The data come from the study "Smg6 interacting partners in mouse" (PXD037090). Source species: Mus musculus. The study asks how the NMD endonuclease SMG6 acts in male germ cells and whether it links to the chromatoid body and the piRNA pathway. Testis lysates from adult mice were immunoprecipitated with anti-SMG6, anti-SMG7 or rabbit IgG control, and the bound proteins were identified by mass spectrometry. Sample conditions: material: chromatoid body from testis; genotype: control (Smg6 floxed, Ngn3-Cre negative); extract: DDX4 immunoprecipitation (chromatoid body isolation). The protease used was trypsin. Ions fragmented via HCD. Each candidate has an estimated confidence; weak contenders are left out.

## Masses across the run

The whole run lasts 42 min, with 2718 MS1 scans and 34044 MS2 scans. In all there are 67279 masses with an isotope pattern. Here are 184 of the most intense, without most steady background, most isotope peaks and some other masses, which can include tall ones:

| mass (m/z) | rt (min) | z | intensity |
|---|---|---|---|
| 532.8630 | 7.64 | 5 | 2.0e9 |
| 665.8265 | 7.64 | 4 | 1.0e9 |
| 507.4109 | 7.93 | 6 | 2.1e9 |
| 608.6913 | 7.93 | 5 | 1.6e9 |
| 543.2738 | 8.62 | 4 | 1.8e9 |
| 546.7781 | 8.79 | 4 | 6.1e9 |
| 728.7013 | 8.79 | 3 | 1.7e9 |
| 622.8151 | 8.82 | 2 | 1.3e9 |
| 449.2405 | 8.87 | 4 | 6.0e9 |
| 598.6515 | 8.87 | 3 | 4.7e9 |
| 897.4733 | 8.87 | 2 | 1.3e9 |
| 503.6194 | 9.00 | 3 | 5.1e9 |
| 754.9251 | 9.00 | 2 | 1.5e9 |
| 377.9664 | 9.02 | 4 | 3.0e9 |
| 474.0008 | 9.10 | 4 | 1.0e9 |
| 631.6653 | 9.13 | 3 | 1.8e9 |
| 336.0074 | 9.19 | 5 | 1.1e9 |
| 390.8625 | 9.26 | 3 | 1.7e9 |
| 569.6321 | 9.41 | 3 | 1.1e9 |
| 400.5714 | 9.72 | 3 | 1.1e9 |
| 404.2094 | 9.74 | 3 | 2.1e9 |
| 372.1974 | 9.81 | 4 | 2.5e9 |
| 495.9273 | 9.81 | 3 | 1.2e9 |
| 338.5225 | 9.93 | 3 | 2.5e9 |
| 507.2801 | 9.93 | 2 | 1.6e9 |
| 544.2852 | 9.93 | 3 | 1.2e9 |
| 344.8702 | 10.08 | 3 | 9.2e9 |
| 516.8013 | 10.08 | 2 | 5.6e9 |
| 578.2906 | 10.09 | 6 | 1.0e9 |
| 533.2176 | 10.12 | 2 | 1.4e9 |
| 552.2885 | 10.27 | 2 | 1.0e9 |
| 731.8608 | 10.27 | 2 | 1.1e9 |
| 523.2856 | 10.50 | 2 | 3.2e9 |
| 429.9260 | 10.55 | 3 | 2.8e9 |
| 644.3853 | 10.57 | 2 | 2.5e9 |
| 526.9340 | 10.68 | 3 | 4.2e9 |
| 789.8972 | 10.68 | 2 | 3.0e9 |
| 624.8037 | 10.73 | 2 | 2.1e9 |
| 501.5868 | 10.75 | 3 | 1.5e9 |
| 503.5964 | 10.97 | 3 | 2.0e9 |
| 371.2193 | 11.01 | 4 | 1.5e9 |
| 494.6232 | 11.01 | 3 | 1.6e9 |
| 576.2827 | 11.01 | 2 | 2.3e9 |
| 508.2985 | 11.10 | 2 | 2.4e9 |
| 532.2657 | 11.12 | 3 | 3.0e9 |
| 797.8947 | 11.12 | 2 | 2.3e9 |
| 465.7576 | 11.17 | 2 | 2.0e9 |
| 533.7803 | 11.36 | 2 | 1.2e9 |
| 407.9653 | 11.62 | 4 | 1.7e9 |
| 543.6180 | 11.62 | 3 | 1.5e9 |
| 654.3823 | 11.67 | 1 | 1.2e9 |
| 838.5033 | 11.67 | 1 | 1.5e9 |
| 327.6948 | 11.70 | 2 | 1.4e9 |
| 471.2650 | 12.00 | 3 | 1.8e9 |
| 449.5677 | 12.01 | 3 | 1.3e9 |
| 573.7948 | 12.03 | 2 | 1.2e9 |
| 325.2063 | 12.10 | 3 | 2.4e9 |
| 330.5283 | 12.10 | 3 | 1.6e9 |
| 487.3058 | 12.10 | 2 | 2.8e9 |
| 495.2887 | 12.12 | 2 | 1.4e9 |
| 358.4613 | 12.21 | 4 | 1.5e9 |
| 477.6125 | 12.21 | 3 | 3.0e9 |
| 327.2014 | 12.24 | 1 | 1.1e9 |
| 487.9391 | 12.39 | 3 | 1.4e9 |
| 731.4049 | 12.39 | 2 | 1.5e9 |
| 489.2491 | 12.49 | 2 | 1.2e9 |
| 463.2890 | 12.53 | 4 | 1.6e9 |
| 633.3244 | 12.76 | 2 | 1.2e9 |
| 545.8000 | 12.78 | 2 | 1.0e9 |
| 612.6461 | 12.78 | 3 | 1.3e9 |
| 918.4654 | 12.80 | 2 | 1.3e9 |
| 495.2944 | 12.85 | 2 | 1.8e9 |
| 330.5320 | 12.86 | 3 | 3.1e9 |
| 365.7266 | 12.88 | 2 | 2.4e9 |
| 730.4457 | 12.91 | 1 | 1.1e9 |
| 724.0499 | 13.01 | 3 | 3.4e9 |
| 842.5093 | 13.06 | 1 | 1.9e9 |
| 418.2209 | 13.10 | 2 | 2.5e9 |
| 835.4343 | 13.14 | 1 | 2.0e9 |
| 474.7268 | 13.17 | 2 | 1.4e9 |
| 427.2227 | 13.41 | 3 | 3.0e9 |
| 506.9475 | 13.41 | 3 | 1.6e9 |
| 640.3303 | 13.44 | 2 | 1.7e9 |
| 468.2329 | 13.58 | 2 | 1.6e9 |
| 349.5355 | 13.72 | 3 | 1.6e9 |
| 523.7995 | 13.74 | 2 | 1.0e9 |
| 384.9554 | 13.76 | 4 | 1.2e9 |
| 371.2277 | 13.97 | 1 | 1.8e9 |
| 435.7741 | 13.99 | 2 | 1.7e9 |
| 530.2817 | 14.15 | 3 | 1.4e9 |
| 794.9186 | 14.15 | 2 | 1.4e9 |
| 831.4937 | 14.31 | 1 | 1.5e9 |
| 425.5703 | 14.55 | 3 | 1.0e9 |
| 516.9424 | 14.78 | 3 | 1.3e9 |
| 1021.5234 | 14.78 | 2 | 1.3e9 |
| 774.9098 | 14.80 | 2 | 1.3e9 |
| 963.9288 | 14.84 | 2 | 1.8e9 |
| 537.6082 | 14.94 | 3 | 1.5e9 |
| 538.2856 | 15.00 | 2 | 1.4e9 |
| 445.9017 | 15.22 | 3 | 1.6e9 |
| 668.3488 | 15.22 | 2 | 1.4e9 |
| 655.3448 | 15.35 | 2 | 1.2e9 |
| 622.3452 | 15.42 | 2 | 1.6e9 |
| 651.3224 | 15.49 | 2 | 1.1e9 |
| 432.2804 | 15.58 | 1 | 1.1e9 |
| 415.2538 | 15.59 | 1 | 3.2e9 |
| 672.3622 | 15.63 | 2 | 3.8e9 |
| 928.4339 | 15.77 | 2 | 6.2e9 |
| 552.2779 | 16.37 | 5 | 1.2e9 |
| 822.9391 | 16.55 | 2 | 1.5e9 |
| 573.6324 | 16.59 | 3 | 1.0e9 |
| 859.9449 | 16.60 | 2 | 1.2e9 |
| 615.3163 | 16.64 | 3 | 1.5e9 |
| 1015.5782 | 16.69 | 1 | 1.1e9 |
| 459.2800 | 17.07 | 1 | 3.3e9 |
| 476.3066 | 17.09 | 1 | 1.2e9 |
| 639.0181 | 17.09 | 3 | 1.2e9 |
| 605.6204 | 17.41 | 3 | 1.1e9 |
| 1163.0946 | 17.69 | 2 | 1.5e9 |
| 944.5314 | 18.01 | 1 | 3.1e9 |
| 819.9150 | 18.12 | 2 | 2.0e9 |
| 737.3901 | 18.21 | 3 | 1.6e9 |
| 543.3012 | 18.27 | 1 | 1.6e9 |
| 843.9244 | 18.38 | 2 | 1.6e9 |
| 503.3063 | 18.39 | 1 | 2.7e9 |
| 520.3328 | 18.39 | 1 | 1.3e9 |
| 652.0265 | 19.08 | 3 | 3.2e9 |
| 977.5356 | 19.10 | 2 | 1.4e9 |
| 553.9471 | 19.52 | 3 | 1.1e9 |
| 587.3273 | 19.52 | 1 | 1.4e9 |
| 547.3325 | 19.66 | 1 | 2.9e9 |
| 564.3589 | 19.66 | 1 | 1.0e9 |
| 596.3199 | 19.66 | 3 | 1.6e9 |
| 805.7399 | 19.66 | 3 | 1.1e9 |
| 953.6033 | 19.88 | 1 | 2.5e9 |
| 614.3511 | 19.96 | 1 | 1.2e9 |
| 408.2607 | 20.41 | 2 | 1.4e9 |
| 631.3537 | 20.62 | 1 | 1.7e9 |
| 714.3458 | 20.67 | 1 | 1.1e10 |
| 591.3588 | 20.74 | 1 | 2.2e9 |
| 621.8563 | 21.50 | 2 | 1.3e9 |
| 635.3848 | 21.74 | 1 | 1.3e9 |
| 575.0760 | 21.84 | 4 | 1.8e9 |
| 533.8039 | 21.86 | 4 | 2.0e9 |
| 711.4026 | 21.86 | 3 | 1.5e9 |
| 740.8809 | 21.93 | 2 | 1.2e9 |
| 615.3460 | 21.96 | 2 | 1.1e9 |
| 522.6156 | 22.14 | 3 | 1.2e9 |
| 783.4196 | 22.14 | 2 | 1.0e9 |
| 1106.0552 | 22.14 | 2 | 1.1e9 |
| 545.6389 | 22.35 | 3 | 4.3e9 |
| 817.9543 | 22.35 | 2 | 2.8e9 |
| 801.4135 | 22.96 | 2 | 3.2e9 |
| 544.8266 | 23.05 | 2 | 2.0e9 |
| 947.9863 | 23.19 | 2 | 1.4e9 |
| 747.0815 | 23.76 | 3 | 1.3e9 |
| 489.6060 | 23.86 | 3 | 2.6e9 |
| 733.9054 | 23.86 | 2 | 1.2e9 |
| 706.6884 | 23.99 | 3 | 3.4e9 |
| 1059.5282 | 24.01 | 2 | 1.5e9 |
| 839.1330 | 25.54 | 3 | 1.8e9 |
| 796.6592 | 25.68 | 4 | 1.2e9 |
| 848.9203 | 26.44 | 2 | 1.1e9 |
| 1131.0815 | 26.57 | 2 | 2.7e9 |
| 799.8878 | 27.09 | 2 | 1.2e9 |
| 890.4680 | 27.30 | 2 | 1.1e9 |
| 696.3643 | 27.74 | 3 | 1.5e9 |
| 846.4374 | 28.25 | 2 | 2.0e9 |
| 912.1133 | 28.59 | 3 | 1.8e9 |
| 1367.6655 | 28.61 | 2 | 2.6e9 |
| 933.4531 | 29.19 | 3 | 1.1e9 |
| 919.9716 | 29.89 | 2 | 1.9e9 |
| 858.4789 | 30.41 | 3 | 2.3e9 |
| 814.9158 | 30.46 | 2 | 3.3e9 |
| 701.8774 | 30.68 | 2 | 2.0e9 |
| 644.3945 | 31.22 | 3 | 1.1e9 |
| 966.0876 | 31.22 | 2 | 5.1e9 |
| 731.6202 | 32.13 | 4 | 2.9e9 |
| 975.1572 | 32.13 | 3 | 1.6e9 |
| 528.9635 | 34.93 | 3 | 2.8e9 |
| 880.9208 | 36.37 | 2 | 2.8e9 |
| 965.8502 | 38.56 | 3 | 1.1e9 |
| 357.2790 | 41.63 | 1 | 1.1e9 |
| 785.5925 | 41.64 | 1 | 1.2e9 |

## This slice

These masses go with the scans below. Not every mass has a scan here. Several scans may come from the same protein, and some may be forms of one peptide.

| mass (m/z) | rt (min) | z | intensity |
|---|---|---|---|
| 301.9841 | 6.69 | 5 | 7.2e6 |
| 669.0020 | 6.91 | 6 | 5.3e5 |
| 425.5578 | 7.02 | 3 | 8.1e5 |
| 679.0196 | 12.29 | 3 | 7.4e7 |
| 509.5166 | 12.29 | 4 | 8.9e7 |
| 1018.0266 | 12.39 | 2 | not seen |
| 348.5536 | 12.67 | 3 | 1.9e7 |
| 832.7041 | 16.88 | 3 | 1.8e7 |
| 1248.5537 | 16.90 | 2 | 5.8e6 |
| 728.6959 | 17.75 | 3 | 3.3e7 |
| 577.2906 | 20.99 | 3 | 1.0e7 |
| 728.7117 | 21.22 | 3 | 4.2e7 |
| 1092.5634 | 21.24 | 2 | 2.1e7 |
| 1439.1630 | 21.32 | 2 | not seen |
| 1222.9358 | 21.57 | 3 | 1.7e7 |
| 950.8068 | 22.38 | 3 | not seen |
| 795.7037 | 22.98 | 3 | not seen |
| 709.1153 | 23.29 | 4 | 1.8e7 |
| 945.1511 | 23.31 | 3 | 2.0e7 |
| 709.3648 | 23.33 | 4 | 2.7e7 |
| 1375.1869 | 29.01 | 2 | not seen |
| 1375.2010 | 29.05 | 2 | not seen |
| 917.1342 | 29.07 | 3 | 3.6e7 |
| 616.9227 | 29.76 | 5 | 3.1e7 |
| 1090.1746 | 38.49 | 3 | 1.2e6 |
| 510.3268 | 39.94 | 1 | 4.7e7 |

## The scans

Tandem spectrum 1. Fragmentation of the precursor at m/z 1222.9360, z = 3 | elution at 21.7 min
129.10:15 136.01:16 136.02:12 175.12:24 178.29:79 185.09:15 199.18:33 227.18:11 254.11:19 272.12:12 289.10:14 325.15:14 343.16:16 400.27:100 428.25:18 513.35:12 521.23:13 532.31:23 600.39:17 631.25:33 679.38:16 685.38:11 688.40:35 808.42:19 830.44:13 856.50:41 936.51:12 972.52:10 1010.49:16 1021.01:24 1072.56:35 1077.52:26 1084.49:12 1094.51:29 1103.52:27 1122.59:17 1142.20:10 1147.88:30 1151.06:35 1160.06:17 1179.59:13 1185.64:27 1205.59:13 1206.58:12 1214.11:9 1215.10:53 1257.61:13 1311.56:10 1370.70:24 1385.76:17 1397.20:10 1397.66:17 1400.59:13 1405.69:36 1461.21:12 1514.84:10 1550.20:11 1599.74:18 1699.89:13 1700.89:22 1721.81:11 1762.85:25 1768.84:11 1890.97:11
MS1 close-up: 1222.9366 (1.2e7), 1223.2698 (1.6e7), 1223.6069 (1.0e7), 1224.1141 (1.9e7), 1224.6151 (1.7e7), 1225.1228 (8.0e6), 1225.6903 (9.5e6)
Candidates:
#1 ILPSSAC(cam)QPSLGVDSNPEDGEQSLLTDQQSIPKR [fairly high, 90%]
Interpreted peaks:
y_1 175.12
a_2 199.18
b_2 227.18
int PSS-H2O 254.11
int PSS 272.12
int PSSA 343.16
y_3 400.27
y_4 513.35
y_5 600.39
int PSSAC(cam)Q 631.25
y_7 856.50
y_18(2+) 1021.01
y_9 1072.56
y_10 1185.64
y_12 1385.76
y_26-NH3(2+) 1397.20
y_26(2+) 1405.69
y_27-NH3(2+) 1461.21
y_15 1699.89
y_15 M+1 1700.89
y_33-NH3(2+) 1768.84

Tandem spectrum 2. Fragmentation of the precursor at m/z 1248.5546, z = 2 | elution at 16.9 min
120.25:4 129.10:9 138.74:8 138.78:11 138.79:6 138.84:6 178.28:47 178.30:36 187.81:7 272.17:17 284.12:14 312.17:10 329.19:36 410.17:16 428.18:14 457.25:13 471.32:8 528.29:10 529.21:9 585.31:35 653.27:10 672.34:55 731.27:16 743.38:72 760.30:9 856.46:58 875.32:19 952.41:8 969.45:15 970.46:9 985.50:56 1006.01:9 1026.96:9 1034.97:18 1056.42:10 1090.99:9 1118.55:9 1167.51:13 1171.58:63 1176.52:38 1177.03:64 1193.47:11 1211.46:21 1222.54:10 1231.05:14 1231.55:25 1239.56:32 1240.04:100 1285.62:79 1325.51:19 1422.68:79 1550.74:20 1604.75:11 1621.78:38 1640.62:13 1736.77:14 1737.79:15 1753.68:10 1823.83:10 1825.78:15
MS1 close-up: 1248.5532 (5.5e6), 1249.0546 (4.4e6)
Candidates:
#1 SGPGEMNSDAQHNWELASGAQGPR [high, 99%]
Interpreted peaks:
y_2 272.17
int PGE 284.12
y_3-NH3 312.17
y_3 329.19
b_5-H2O 410.17
b_5 428.18
y_4 457.25
y_5 528.29
int PGEMN 529.21
y_6 585.31
y_7 672.34
y_8 743.38
y_9 856.46
b_9 875.32
y_18(2+) 969.45
y_10 985.50
y_19(2+) 1034.97
y_22-H2O(2+) 1167.51
y_11 1171.58
y_22(2+) 1176.52
y_22(2+) M+1 1177.03
b_12-H2O 1193.47
b_12 1211.46
precursor-H2O(2+) 1239.56
precursor-NH3(2+) 1240.04
y_12 1285.62
b_13 1325.51
y_13 1422.68
y_14 1550.74
y_15-NH3 1604.75
y_15 1621.78
y_17 1823.83

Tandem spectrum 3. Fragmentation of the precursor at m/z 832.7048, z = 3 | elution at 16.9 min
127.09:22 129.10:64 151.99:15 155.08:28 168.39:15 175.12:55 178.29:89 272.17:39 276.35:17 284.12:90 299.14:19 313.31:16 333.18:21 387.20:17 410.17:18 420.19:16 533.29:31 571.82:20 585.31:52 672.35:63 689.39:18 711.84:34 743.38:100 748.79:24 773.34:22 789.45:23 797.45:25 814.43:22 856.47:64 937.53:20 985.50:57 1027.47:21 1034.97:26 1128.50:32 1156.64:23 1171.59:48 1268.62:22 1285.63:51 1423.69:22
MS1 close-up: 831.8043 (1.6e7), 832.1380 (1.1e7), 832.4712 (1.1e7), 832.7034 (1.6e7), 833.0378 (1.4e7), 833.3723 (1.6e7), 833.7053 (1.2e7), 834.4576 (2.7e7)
Same neutral mass as scan 2, at another charge and at about the same time. Shared peaks include scan 2's y_6, y_7, y_8, y_9, y_10, y_11, y_12 and y_19(2+).
Candidates:
#1 SGPGEMNSDAQHNWELASGAQGPR [high, 99%]
Interpreted peaks:
int GP-CO 127.09
int GP 155.08
y_1 175.12
y_2 272.17
int PGE 284.12
b_4 299.14
b_5-H2O 410.17
y_6 585.31
y_7 672.35
y_13(2+) 711.84
y_8 743.38
y_9 856.47
y_10 985.50
y_19(2+) 1034.97
y_11 1171.59
y_12-NH3 1268.62
y_12 1285.63

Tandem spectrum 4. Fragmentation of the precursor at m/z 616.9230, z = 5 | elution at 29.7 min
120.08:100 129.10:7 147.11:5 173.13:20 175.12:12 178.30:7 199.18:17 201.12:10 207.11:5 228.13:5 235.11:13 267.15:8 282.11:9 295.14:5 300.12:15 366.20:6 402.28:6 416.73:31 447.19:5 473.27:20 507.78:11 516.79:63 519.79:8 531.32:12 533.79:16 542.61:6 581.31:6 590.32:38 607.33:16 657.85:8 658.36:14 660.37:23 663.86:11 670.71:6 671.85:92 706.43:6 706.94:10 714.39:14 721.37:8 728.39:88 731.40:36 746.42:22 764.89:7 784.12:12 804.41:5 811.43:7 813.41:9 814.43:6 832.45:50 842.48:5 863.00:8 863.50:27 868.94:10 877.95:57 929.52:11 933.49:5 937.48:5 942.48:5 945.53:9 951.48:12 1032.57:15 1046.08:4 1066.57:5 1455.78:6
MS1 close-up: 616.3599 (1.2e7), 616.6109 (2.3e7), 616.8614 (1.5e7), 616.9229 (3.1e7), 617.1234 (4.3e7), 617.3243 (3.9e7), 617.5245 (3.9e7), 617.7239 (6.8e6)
Candidates:
#1 VFRPSALASHFELPSDFFSLTAEEVKR [high, 99%]
Interpreted peaks:
F immonium 120.08
int SL-CO 173.13
y_1 175.12
int SL 201.12
int FS-CO 207.11
int FS 235.11
int FF-CO 267.15
int PSD-H2O 282.11
int FF 295.14
int PSD 300.12
y_6(2+) 366.20
y_3 402.28
y_7(2+) 416.73
int PSDF 447.19
y_8(2+) 473.27
y_9-H2O(2+) 507.78
y_9(2+) 516.79
y_4 531.32
b_10(2+) 533.79
y_14(3+) 542.61
y_10-H2O(2+) 581.31
y_10(2+) 590.32
b_11(2+) 607.33
b_6 658.36
y_5 660.37
y_11(2+) 663.86
b_12(2+) 671.85
y_12(2+) 721.37
b_13(2+) 728.39
y_6 731.40
y_13(2+) 764.89
y_14-H2O(2+) 804.41
b_15-H2O(2+) 811.43
y_14(2+) 813.41
y_7 832.45
b_8 842.48
b_16-H2O(2+) 868.94
b_16(2+) 877.95
b_9 929.52
b_17-H2O(2+) 942.48
y_8 945.53
b_17(2+) 951.48
y_9 1032.57
b_10 1066.57
b_13 1455.78

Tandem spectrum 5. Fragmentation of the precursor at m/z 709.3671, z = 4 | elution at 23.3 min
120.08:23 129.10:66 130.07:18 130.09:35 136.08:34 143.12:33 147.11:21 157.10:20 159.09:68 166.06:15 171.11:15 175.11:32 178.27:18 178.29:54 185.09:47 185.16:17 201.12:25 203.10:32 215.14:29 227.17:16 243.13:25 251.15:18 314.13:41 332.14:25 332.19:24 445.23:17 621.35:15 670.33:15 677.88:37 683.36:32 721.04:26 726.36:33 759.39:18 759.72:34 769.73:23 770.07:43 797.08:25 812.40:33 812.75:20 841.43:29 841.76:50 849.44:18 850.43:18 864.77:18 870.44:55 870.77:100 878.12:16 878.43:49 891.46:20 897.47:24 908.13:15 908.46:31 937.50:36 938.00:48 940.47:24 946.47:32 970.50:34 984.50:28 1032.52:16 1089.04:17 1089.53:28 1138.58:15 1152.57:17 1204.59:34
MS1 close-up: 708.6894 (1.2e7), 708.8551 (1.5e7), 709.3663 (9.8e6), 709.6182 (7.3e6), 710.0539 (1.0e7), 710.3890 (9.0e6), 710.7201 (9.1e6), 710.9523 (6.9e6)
Candidates:
#1 TTEILVANDKAC(cam)SLLGYSSHDLIGQK via the M+1 peak [fairly high, 90%]
Interpreted peaks:
y_1-H2O 129.10
y_1-NH3 130.09
Y immonium 136.08
y_1 147.11
a_2 175.11
b_2-H2O 185.09
b_2 203.10
b_3-H2O 314.13
b_3 332.14
y_3 332.19
b_4 445.23
y_20(3+) 726.36
y_21(3+) 759.39
y_21(3+) M+1 759.72
y_8 897.47
b_9-NH3 940.47
y_9 984.50
y_20(2+) 1089.04
y_20(2+) M+1 1089.53
y_21(2+) 1138.58
y_11 1204.59

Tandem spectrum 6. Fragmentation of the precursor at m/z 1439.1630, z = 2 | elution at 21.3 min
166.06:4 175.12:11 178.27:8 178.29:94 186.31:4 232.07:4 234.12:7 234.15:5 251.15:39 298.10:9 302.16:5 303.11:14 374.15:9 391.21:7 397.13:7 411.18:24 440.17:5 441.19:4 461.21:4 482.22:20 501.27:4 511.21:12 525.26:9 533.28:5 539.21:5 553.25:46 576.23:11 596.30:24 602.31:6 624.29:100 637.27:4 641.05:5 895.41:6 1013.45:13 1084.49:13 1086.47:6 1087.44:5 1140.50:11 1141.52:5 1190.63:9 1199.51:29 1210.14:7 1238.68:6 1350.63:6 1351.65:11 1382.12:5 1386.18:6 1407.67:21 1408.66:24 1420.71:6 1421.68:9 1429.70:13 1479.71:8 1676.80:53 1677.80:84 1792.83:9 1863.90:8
Candidates:
#1 LHC(cam)AAAPEYADPTAGPLGSTSC(cam)C(cam)SLLR via the M+2 peak [high, 99%]
Interpreted peaks:
y_1 175.12
int C(cam)A 232.07
b_2 251.15
int HC(cam) 298.10
int C(cam)AA 303.11
int C(cam)AAA 374.15
b_3 411.18
int HC(cam)AA 440.17
b_4 482.22
a_5 525.26
b_5 553.25
int PEYAD 576.23
a_6 596.30
b_6 624.29
y_7 895.41
b_9 1013.45
b_10 1084.49
b_11 1199.51
y_13 1407.67
y_13 M+1 1408.66
y_16 1676.80
y_16 M+1 1677.80
b_18 1792.83

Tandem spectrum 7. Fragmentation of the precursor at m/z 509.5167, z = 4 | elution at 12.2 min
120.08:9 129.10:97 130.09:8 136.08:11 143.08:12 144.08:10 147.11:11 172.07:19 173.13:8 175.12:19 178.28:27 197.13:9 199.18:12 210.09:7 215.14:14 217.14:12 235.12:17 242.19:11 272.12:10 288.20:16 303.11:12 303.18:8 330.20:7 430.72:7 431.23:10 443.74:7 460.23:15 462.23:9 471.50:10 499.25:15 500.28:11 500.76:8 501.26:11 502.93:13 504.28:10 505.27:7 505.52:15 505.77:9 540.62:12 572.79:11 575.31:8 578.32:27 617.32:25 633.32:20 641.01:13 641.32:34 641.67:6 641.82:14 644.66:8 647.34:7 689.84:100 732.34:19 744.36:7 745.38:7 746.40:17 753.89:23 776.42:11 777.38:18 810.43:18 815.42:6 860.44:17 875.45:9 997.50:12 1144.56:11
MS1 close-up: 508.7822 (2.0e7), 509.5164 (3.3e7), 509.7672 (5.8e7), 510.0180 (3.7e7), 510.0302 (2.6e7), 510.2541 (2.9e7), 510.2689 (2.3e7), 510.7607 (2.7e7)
Candidates:
#1 NGMILKPHFHKDWQQR [high, 99%]
Interpreted peaks:
F immonium 120.08
a_2 144.08
b_2 172.07
y_1 175.12
int PH 235.12
int LK 242.19
b_3 303.11
y_2 303.18
y_6(2+) 430.72
y_10(3+) 460.23
y_7(2+) 499.25
y_11(3+) 502.93
y_12(3+) 540.62
y_8(2+) 572.79
y_13(3+) 578.32
y_4 617.32
y_15(3+) 641.01
int PHFHK 647.34
y_10(2+) 689.84
y_5 732.34
y_11-NH3(2+) 745.38
y_11(2+) 753.89
y_12(2+) 810.43
y_6 860.44
y_7 997.50
y_8 1144.56

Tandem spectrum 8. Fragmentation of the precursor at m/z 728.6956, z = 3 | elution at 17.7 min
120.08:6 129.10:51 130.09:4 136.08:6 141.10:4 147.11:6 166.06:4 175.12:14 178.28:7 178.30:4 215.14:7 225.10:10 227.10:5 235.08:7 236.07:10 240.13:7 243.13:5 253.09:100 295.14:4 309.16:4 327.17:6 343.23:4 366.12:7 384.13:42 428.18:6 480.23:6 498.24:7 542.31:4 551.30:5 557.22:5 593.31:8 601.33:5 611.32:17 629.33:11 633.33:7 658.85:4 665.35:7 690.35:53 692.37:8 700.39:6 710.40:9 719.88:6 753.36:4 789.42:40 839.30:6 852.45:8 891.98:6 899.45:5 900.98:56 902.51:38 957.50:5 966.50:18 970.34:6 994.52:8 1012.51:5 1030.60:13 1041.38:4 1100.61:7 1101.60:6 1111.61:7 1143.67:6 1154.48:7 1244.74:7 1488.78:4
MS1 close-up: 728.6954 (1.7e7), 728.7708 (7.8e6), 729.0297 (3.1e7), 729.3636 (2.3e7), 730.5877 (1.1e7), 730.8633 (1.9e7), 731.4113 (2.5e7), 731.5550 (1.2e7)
Candidates:
#1 DHMPSQDETLKLVGGQVSSR [high, 99%]
Interpreted peaks:
y_1 175.12
int TL 215.14
a_2 225.10
b_2-H2O 235.08
b_2 253.09
int TLK 343.23
b_3-H2O 366.12
b_3 384.13
int PSQD 428.18
int PSQDE 557.22
y_6 633.33
y_7 690.35
y_8 789.42
y_16(2+) 852.45
y_17-H2O(2+) 891.98
y_17(2+) 900.98
y_9 902.51
y_18-H2O(2+) 957.50
y_18(2+) 966.50
y_10 1030.60
b_9 1041.38
y_11 1143.67
b_10 1154.48
y_12 1244.74

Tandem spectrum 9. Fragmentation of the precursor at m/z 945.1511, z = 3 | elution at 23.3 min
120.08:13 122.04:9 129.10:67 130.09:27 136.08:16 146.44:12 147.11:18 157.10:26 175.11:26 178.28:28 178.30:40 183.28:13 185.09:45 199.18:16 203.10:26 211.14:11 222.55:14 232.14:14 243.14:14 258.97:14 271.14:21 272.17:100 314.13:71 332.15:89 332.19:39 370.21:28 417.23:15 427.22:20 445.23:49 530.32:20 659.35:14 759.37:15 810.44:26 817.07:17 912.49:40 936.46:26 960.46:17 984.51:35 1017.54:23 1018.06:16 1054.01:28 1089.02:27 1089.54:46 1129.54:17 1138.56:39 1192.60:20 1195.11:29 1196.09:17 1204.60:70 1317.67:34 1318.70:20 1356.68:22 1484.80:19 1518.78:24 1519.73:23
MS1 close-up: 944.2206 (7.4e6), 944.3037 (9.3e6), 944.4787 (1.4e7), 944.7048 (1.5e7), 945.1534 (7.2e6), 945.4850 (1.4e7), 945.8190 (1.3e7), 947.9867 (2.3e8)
Candidates:
#1 TTEILVANDKAC(cam)SLLGYSSHDLIGQK [fairly high, 90%]
Interpreted peaks:
y_1-H2O 129.10
y_1-NH3 130.09
Y immonium 136.08
y_1 147.11
a_2 175.11
b_2-H2O 185.09
b_2 203.10
int EI 243.14
b_3-H2O 314.13
b_3 332.15
y_3 332.19
a_4 417.23
b_4-H2O 427.22
b_4 445.23
y_12(2+) 659.35
y_7 810.44
b_18-NH3(2+) 960.46
y_9 984.51
y_20(2+) 1089.02
y_10-H2O 1129.54
b_21(2+) 1138.56
y_22(2+) 1195.11
y_11 1204.60
y_12 1317.67

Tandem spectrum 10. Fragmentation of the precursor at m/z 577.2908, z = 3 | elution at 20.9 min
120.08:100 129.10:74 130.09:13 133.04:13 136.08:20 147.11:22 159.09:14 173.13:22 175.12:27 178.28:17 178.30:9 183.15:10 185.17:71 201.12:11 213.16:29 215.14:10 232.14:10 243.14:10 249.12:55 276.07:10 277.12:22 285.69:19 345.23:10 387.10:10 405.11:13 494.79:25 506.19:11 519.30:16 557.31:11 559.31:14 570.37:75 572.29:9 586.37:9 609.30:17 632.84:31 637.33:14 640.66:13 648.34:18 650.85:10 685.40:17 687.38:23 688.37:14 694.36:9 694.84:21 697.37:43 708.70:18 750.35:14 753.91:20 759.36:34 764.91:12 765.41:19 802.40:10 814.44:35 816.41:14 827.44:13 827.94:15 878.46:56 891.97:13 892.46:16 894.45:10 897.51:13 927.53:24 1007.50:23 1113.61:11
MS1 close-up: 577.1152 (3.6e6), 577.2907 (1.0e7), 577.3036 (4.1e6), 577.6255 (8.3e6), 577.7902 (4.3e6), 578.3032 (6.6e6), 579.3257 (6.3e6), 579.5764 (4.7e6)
Candidates:
#1 VLEDC(cam)WIEDPKLGR [high, 99%]
Interpreted peaks:
C(cam) immonium 133.04
W immonium 159.09
y_1 175.12
a_2 185.17
b_2 213.16
y_2 232.14
y_5(2+) 285.69
y_3 345.23
int EDC(cam)-H2O 387.10
int EDC(cam) 405.11
y_9(2+) 557.31
y_5 570.37
y_10(2+) 637.33
y_6 685.40
y_11(2+) 694.84
y_12-H2O(2+) 750.35
y_12(2+) 759.36
y_7 814.44
y_8 927.53
y_9 1113.61

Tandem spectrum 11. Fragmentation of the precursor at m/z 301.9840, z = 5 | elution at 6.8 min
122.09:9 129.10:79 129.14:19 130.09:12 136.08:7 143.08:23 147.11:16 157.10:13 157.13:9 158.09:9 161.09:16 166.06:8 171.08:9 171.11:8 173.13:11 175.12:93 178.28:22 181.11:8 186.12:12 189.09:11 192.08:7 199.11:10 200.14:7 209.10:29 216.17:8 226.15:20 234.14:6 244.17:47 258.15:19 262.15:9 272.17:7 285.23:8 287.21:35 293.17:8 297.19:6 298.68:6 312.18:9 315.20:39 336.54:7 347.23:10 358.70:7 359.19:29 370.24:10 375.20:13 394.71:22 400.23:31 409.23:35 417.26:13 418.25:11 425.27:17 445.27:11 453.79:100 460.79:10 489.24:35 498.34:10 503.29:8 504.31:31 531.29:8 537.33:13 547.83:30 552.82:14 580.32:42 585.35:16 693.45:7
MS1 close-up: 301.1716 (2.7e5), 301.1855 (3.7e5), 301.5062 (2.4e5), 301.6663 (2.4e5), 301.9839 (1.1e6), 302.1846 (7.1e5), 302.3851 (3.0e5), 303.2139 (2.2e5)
Candidates:
#1 KKNPAPTIDIRPR [low, 45%]
#2 ALSLLKKEFELSK [very low, 5%]
Interpreted peaks (top candidate):
b_2(2+) 129.10
y_1-NH3 158.09
y_1 175.12
b_3(2+) 186.12
y_2 272.17

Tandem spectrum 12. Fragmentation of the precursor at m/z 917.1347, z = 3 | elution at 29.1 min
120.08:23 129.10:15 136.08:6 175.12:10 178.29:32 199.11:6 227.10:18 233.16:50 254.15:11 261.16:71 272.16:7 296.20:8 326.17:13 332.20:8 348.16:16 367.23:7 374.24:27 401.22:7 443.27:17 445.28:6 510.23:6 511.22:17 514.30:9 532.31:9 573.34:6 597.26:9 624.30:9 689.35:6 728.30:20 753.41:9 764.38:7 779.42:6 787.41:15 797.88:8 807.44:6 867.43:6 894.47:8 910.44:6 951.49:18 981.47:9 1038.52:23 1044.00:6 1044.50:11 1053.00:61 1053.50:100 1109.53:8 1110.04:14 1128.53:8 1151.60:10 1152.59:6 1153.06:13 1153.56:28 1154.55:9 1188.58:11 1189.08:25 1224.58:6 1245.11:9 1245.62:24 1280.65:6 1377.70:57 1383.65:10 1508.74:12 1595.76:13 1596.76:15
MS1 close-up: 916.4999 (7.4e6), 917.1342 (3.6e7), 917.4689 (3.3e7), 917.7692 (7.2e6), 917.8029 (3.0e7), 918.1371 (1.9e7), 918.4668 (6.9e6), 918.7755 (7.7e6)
Candidates:
#1 LFLASLPSSTHSMPELSGSSFGEVLR [high, 99%]
Interpreted peaks:
F immonium 120.08
y_1 175.12
int PE-CO 199.11
int PE 227.10
a_2 233.16
int LAS-H2O 254.15
b_2 261.16
int LAS 272.16
int FLA 332.20
b_3 374.24
b_4 445.28
b_5-H2O 514.30
b_5 532.31
y_5 573.34
int PSSTHS 597.26
y_13(2+) 689.35
y_7 807.44
y_8 894.47
y_9 951.49
y_10 1038.52
y_20-H2O(2+) 1044.00
y_20-NH3(2+) 1044.50
y_20(2+) 1053.00
y_20(2+) M+1 1053.50
y_21(2+) 1109.53
y_21(2+) M+1 1110.04
y_11 1151.60
y_22(2+) 1153.06
y_22(2+) M+1 1153.56
y_23(2+) 1188.58
y_23(2+) M+1 1189.08
y_24(2+) 1245.11
y_24(2+) M+1 1245.62
y_12 1280.65
y_13 1377.70
y_14 1508.74
y_15 1595.76
y_15 M+1 1596.76

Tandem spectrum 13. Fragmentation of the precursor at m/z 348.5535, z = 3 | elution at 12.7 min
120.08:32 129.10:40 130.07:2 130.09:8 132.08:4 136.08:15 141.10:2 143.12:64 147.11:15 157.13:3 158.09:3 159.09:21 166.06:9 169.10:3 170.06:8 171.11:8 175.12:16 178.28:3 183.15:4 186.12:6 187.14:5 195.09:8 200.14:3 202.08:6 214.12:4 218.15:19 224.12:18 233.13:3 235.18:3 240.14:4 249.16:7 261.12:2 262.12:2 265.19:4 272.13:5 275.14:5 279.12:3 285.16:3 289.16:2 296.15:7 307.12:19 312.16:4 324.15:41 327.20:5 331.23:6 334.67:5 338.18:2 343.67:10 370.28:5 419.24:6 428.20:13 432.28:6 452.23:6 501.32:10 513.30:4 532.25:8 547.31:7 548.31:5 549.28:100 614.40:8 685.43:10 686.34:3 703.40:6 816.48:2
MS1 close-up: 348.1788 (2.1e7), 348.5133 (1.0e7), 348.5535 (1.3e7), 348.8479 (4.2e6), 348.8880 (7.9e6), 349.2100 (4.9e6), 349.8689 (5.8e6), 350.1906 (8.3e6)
Candidates:
#1 VKLGVDTIAK [fairly high, 90%]
Interpreted peaks:
y_1-H2O 129.10
y_1-NH3 130.09
y_1 147.11
y_2-H2O 200.14
y_2 218.15
y_3 331.23
y_4 432.28
y_5 547.31
y_7 703.40
y_8 816.48

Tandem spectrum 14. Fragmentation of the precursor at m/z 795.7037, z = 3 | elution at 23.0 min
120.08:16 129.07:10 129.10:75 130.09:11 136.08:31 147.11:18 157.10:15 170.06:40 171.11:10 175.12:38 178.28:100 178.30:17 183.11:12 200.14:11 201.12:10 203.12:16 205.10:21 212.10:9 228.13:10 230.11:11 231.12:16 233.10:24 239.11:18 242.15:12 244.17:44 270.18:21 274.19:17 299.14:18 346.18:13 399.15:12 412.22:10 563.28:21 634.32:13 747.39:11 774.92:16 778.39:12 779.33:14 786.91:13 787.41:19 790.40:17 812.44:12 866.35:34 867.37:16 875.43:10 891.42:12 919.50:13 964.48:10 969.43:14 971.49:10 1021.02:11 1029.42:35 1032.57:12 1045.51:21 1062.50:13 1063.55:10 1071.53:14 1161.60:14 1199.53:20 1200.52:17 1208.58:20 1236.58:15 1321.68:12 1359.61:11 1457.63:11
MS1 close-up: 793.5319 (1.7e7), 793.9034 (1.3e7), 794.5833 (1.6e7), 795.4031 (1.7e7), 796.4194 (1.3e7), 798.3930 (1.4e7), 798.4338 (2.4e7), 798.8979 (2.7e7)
Candidates:
#1 GATSLQQEIQEGIYSGSC(cam)YHR via the M+1 peak [fairly high, 90%]
Interpreted peaks:
b_2 129.07
Y immonium 136.08
y_1 175.12
b_3-H2O 212.10
b_3 230.11
b_4-H2O 299.14
b_5-H2O 412.22
y_6 779.33
y_7 866.35
y_16-NH3(2+) 969.43
y_8 1029.42
y_10 1199.53

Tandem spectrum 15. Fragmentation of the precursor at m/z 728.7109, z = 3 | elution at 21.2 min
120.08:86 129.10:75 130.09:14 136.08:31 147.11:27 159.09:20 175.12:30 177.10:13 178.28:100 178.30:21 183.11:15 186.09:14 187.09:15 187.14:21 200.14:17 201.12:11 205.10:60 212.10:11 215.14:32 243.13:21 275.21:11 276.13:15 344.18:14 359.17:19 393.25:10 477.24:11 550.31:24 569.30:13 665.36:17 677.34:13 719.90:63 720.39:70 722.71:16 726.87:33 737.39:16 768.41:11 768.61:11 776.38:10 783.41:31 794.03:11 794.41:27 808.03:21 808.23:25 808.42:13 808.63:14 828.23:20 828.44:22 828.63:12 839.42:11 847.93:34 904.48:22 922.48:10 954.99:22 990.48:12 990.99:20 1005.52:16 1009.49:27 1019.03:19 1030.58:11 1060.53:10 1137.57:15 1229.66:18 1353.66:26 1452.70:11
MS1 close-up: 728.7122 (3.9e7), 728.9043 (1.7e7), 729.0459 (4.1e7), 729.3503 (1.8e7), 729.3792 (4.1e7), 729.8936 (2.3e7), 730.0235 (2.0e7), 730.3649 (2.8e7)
Candidates:
#1 FGATLEIVTDKSQEGSQFVK [high, 99%]
Interpreted peaks:
F immonium 120.08
y_1-H2O 129.10
y_1-NH3 130.09
y_1 147.11
a_2 177.10
int VT-H2O 183.11
b_2-H2O 187.09
int TL-CO 187.14
int VT 201.12
b_2 205.10
int TL 215.14
int LE 243.13
b_3 276.13
int TLE 344.18
b_4-H2O 359.17
y_3 393.25
y_10(2+) 569.30
y_6 665.36
y_12(2+) 677.34
precursor-H2O(3+) 722.71
y_13(2+) 726.87
y_7-H2O 776.38
y_14(2+) 783.41
y_7 794.41
y_15-NH3(2+) 839.42
y_15(2+) 847.93
y_16(2+) 904.48
y_8 922.48
y_17(2+) 954.99
y_9 1009.49
y_19(2+) 1019.03
y_10 1137.57
y_12 1353.66

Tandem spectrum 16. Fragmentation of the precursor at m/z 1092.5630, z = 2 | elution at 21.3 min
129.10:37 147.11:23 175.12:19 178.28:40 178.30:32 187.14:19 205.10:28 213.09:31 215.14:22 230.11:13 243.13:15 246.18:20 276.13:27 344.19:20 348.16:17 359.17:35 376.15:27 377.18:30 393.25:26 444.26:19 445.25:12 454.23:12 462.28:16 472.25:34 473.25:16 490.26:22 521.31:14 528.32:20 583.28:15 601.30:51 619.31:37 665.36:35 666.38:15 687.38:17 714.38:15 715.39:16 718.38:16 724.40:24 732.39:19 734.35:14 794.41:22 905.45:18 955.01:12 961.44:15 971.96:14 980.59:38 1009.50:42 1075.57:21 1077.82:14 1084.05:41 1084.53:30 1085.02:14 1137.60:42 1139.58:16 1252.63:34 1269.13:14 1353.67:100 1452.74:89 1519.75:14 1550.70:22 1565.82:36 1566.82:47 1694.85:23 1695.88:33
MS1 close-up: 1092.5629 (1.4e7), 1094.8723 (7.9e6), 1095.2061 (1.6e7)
The same neutral mass as scan 15, in a different charge state and at about the same time. Shared peaks include that scan's y_1, y_3, y_6, y_7, y_9, y_10, y_12 and y_17(2+).
Candidates:
#1 FGATLEIVTDKSQEGSQFVK [high, 99%]
Interpreted peaks:
y_1-H2O 129.10
y_1 147.11
int TL-CO 187.14
b_2 205.10
int TL 215.14
int GAT 230.11
int LE 243.13
y_2 246.18
b_3 276.13
int KSQ 344.19
b_4-H2O 359.17
b_4 377.18
y_3 393.25
a_5 462.28
b_5-H2O 472.25
b_5 490.26
y_4 521.31
b_6-H2O 601.30
b_6 619.31
y_6 665.36
b_7-H2O 714.38
b_7 732.39
y_7 794.41
y_8-NH3 905.45
y_17(2+) 955.01
y_9 1009.50
precursor-NH3(2+) 1084.05
y_10 1137.60
y_11 1252.63
y_12 1353.67
y_13 1452.74
b_14 1519.75
y_14 1565.82
y_14 M+1 1566.82
y_15 1694.85

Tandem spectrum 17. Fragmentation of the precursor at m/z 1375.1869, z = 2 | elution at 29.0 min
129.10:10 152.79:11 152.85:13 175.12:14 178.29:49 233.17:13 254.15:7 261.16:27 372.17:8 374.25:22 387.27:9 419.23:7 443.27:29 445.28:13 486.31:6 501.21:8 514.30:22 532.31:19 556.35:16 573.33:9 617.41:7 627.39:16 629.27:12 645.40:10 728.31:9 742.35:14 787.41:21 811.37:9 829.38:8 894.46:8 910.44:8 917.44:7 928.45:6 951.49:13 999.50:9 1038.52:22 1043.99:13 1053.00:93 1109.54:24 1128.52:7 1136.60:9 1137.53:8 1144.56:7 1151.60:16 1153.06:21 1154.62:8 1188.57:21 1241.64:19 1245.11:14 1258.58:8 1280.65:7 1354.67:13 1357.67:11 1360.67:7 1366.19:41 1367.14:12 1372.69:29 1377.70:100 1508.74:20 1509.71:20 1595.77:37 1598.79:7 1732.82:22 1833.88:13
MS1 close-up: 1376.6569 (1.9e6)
The same neutral mass as scan 12, at another charge and at about the same time. Shared peaks include that scan's y_13, y_14, y_15, y_20(2+), y_21(2+), y_22(2+), y_23(2+) and y_24(2+).
Candidates:
#1 LFLASLPSSTHSMPELSGSSFGEVLR [fairly high, 90%]
Interpreted peaks:
y_1 175.12
a_2 233.17
b_2 261.16
b_3 374.25
y_3 387.27
int FLAS 419.23
b_4 445.28
b_5-H2O 514.30
b_5 532.31
y_5 573.33
b_6-H2O 627.39
b_6 645.40
y_8 894.46
y_17(2+) 917.44
y_9 951.49
y_10 1038.52
y_20-H2O(2+) 1043.99
y_20(2+) 1053.00
y_21(2+) 1109.54
b_11-H2O 1136.60
y_22-NH3(2+) 1144.56
y_11 1151.60
y_22(2+) 1153.06
b_11 1154.62
y_23(2+) 1188.57
b_12 1241.64
y_24(2+) 1245.11
y_12 1280.65
b_13-H2O 1354.67
y_13-NH3 1360.67
precursor-H2O(2+) 1366.19
b_13 1372.69
y_13 1377.70
y_14 1508.74
y_15 1595.77
b_15 1598.79
y_16 1732.82
y_17 1833.88

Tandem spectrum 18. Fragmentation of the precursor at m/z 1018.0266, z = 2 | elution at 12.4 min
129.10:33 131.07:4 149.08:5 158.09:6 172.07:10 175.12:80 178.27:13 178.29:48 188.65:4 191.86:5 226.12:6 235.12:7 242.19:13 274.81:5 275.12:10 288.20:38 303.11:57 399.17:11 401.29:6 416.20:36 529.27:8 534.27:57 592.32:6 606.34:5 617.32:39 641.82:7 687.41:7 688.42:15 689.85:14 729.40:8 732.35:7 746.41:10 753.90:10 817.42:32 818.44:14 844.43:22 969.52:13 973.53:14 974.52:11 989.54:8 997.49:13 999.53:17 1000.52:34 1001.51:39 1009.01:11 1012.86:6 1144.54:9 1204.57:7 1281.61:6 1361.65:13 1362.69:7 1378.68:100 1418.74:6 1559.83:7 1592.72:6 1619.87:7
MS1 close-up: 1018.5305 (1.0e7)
The same neutral mass as scan 7, in a different charge state and at about the same time. The peaks in common include that scan's b_2, b_3, y_1, y_4, y_5, y_7, y_10(2+) and y_11(2+).
Candidates:
#1 NGMILKPHFHKDWQQR [high, 99%]
Interpreted peaks:
y_1-NH3 158.09
b_2 172.07
y_1 175.12
int PH 235.12
int LK 242.19
a_3 275.12
b_3 303.11
b_4-NH3 399.17
b_4 416.20
b_5 529.27
y_4 617.32
y_10(2+) 689.85
y_5 732.35
y_11(2+) 753.90
y_7 997.49
precursor-H2O(2+) 1009.01
y_9 1281.61
y_10-NH3 1361.65
y_10 1378.68
b_12 1418.74
y_12 1619.87

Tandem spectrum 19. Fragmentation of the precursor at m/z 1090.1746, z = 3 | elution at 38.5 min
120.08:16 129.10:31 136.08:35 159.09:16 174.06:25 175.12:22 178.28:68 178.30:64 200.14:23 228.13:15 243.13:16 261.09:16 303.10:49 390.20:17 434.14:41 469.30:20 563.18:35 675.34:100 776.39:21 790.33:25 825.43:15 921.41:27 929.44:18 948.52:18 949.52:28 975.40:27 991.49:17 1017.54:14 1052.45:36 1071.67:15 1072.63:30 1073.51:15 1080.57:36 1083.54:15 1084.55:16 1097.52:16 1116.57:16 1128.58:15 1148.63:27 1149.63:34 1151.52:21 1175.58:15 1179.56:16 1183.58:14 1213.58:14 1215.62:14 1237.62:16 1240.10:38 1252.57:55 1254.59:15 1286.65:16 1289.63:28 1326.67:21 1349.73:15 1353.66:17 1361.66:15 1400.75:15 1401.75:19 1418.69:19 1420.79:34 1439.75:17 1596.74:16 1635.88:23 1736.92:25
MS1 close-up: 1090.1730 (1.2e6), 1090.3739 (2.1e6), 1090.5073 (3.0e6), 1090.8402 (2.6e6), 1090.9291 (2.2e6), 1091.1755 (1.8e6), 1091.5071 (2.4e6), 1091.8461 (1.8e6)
Candidates:
#1 (ac)-MEMEQVNALC(cam)EELVKAVTVMMDPSSTQR [high, 99%]
Interpreted peaks:
b_1 174.06
y_1 175.12
b_2 303.10
b_3 434.14
b_4 563.18
y_6 675.34
b_6 790.33
y_15(2+) 825.43
y_8 921.41
b_8 975.40
y_9 1052.45
y_10 1151.52
y_22(2+) 1240.10
y_11 1252.57
y_23(2+) 1289.63
y_24(2+) 1353.66

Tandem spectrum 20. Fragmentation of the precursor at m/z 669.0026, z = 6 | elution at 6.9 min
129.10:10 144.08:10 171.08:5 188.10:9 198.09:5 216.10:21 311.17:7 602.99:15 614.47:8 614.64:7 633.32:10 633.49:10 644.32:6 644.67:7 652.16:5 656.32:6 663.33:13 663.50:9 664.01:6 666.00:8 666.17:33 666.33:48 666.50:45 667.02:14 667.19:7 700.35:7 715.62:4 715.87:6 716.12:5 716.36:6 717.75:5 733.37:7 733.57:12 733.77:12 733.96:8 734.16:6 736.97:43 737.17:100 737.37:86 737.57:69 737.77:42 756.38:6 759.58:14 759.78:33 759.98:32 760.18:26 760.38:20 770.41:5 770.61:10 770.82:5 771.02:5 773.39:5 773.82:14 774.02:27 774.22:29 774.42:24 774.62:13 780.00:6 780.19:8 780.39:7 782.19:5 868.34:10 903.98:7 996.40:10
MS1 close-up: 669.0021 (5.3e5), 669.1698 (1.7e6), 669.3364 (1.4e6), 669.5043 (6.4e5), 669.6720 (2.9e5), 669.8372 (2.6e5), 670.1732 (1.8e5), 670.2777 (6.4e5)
Candidates: no peptide assigned

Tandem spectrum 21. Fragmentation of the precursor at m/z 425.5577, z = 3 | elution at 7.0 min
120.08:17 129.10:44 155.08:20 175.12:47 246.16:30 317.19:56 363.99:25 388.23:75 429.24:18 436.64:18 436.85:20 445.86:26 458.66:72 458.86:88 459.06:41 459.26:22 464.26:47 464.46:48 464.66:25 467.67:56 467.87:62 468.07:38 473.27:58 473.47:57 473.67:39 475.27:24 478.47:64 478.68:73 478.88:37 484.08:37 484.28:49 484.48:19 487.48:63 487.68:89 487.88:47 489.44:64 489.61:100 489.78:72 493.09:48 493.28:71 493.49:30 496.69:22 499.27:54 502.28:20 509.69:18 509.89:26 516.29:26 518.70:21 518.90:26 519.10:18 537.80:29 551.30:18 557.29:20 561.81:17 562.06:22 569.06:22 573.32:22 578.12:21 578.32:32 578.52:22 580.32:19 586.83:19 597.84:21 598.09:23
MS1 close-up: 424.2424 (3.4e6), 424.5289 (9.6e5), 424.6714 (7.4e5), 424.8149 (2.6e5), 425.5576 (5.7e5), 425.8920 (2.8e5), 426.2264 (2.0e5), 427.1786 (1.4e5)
Candidates:
#1 EAAEQDVEKKK [low, 50%]
Interpreted peaks:
y_1-H2O 129.10
y_7-NH3(2+) 429.24
y_8(2+) 502.28
y_9(2+) 537.80
y_10(2+) 573.32

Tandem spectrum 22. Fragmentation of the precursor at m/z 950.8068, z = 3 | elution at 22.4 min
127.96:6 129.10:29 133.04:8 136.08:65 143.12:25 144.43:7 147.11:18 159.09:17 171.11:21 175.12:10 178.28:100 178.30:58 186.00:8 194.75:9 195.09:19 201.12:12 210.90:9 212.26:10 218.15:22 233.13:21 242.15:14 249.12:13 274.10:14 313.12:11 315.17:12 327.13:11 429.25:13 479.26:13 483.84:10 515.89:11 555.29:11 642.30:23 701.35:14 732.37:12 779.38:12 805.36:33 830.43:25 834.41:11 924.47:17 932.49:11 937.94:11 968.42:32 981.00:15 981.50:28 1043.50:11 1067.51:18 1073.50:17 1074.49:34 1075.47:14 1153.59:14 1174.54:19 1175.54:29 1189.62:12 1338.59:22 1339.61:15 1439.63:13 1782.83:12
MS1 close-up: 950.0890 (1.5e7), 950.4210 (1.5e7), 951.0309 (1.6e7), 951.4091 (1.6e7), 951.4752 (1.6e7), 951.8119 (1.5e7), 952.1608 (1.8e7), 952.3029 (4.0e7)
Candidates:
#1 GLASGC(cam)SGSLLSTPVC(cam)NPNKAVFTVDAK [fairly high, 90%]
Interpreted peaks:
y_1-H2O 129.10
C(cam) immonium 133.04
a_2 143.12
y_1 147.11
b_2 171.11
y_2-NH3 201.12
y_2 218.15
b_3 242.15
y_3-H2O 315.17
y_13(2+) 732.37
y_15(2+) 830.43
y_17(2+) 924.47
y_18(2+) 981.00
y_18(2+) M+1 981.50
Apparently also in the isolation window: HGQGVYYYVNNDTYTGEWFNHQR, 3+, precursor 950.09. Ions: y_1 175.12, b_2 195.09, b_6 642.30, y_5 701.35, b_7 805.36, b_8 968.42, y_8 1073.50, y_9 1174.54

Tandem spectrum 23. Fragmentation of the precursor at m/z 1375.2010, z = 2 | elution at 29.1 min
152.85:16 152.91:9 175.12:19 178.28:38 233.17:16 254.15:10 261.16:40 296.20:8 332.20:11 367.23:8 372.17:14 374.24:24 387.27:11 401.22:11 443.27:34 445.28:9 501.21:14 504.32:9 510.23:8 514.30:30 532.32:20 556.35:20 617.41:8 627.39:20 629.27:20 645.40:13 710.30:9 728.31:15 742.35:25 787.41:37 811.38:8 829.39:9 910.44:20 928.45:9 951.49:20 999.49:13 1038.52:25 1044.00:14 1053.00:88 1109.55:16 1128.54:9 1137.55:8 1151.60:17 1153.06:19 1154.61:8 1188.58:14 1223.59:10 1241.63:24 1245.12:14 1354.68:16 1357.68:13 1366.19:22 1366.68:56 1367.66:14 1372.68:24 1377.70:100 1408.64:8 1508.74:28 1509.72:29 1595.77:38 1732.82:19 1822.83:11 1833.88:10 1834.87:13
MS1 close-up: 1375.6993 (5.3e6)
The same neutral mass as scan 12, at another charge and at about the same time. Recurring here: that scan's y_13, y_14, y_15, y_20(2+), y_21(2+), y_22(2+), y_23(2+) and y_24(2+).
Candidates:
#1 LFLASLPSSTHSMPELSGSSFGEVLR [high, 99%]
Interpreted peaks:
y_1 175.12
a_2 233.17
b_2 261.16
int FLA 332.20
b_3 374.24
y_3 387.27
b_4 445.28
int PSSTH 510.23
b_5-H2O 514.30
b_5 532.32
b_6-H2O 627.39
b_6 645.40
y_9 951.49
y_10 1038.52
y_20-H2O(2+) 1044.00
y_20(2+) 1053.00
y_21(2+) 1109.55
y_11 1151.60
y_22(2+) 1153.06
b_11 1154.61
y_23(2+) 1188.58
b_12 1241.63
y_24(2+) 1245.12
b_13-H2O 1354.68
precursor-H2O(2+) 1366.19
precursor-NH3(2+) 1366.68
b_13 1372.68
y_13 1377.70
y_14 1508.74
y_15 1595.77
y_16 1732.82
y_17 1833.88
y_17 M+1 1834.87

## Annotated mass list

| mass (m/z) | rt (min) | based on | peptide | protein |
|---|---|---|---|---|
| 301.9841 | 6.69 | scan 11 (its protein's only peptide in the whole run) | KKNPAPTIDIRPR (only a guess) | Gabrg2, if the peptide is right (rests on one peptide) |
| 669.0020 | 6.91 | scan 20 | unknown | - |
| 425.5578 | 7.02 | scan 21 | EAAEQDVEKKK (uncertain) | Rpl13, if the peptide is right |
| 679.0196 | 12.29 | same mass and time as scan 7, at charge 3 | NGMILKPHFHKDWQQR | Rpl13 |
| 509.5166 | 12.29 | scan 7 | NGMILKPHFHKDWQQR | Rpl13 |
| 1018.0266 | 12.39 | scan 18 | NGMILKPHFHKDWQQR | Rpl13 |
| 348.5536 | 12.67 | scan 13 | VKLGVDTIAK | Ubxn6 |
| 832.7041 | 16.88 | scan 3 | SGPGEMNSDAQHNWELASGAQGPR | Pask |
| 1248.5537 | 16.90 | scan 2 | SGPGEMNSDAQHNWELASGAQGPR | Pask |
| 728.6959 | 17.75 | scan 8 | DHMPSQDETLKLVGGQVSSR | Pask |
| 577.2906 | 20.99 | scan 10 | VLEDC(cam)WIEDPKLGR | Pask |
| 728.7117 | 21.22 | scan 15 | FGATLEIVTDKSQEGSQFVK | Etf1 |
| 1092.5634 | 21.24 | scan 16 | FGATLEIVTDKSQEGSQFVK | Etf1 |
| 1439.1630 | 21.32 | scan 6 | LHC(cam)AAAPEYADPTAGPLGSTSC(cam)C(cam)SLLR via the M+2 peak | Pask |
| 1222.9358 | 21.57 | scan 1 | ILPSSAC(cam)QPSLGVDSNPEDGEQSLLTDQQSIPKR | Pask |
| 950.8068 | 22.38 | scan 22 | GLASGC(cam)SGSLLSTPVC(cam)NPNKAVFTVDAK | Pask |
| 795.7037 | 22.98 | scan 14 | GATSLQQEIQEGIYSGSC(cam)YHR via the M+1 peak | Pask |
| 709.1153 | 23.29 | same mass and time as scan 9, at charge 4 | TTEILVANDKAC(cam)SLLGYSSHDLIGQK | Pask |
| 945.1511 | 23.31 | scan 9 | TTEILVANDKAC(cam)SLLGYSSHDLIGQK | Pask |
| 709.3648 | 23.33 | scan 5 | TTEILVANDKAC(cam)SLLGYSSHDLIGQK via the M+1 peak | Pask |
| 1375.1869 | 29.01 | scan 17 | LFLASLPSSTHSMPELSGSSFGEVLR | Pask |
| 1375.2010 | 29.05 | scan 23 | LFLASLPSSTHSMPELSGSSFGEVLR | Pask |
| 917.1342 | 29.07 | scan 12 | LFLASLPSSTHSMPELSGSSFGEVLR | Pask |
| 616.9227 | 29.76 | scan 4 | VFRPSALASHFELPSDFFSLTAEEVKR | Ubxn6 |
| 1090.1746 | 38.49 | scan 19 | (ac)-MEMEQVNALC(cam)EELVKAVTVMMDPSSTQR | Xpo5 |
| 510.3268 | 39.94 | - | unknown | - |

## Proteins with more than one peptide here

- Scans 1, 2, 3, 5, 6, 8, 9, 10, 12, 14, 17, 22 and 23: 9 peptides of PAS domain-containing serine/threonine-protein kinase (Pask, Q8CEE6). These scans cover residues 84-164, 413-436, 444-463, 474-507, 942-962, 1006-1031 and 1095-1108 of its 1383 residues.
- Scans 4 and 13: 2 peptides of UBX domain-containing protein 6 (Ubxn6, Q99PL6). These scans cover residues 171-180 and 276-302 of its 442 residues.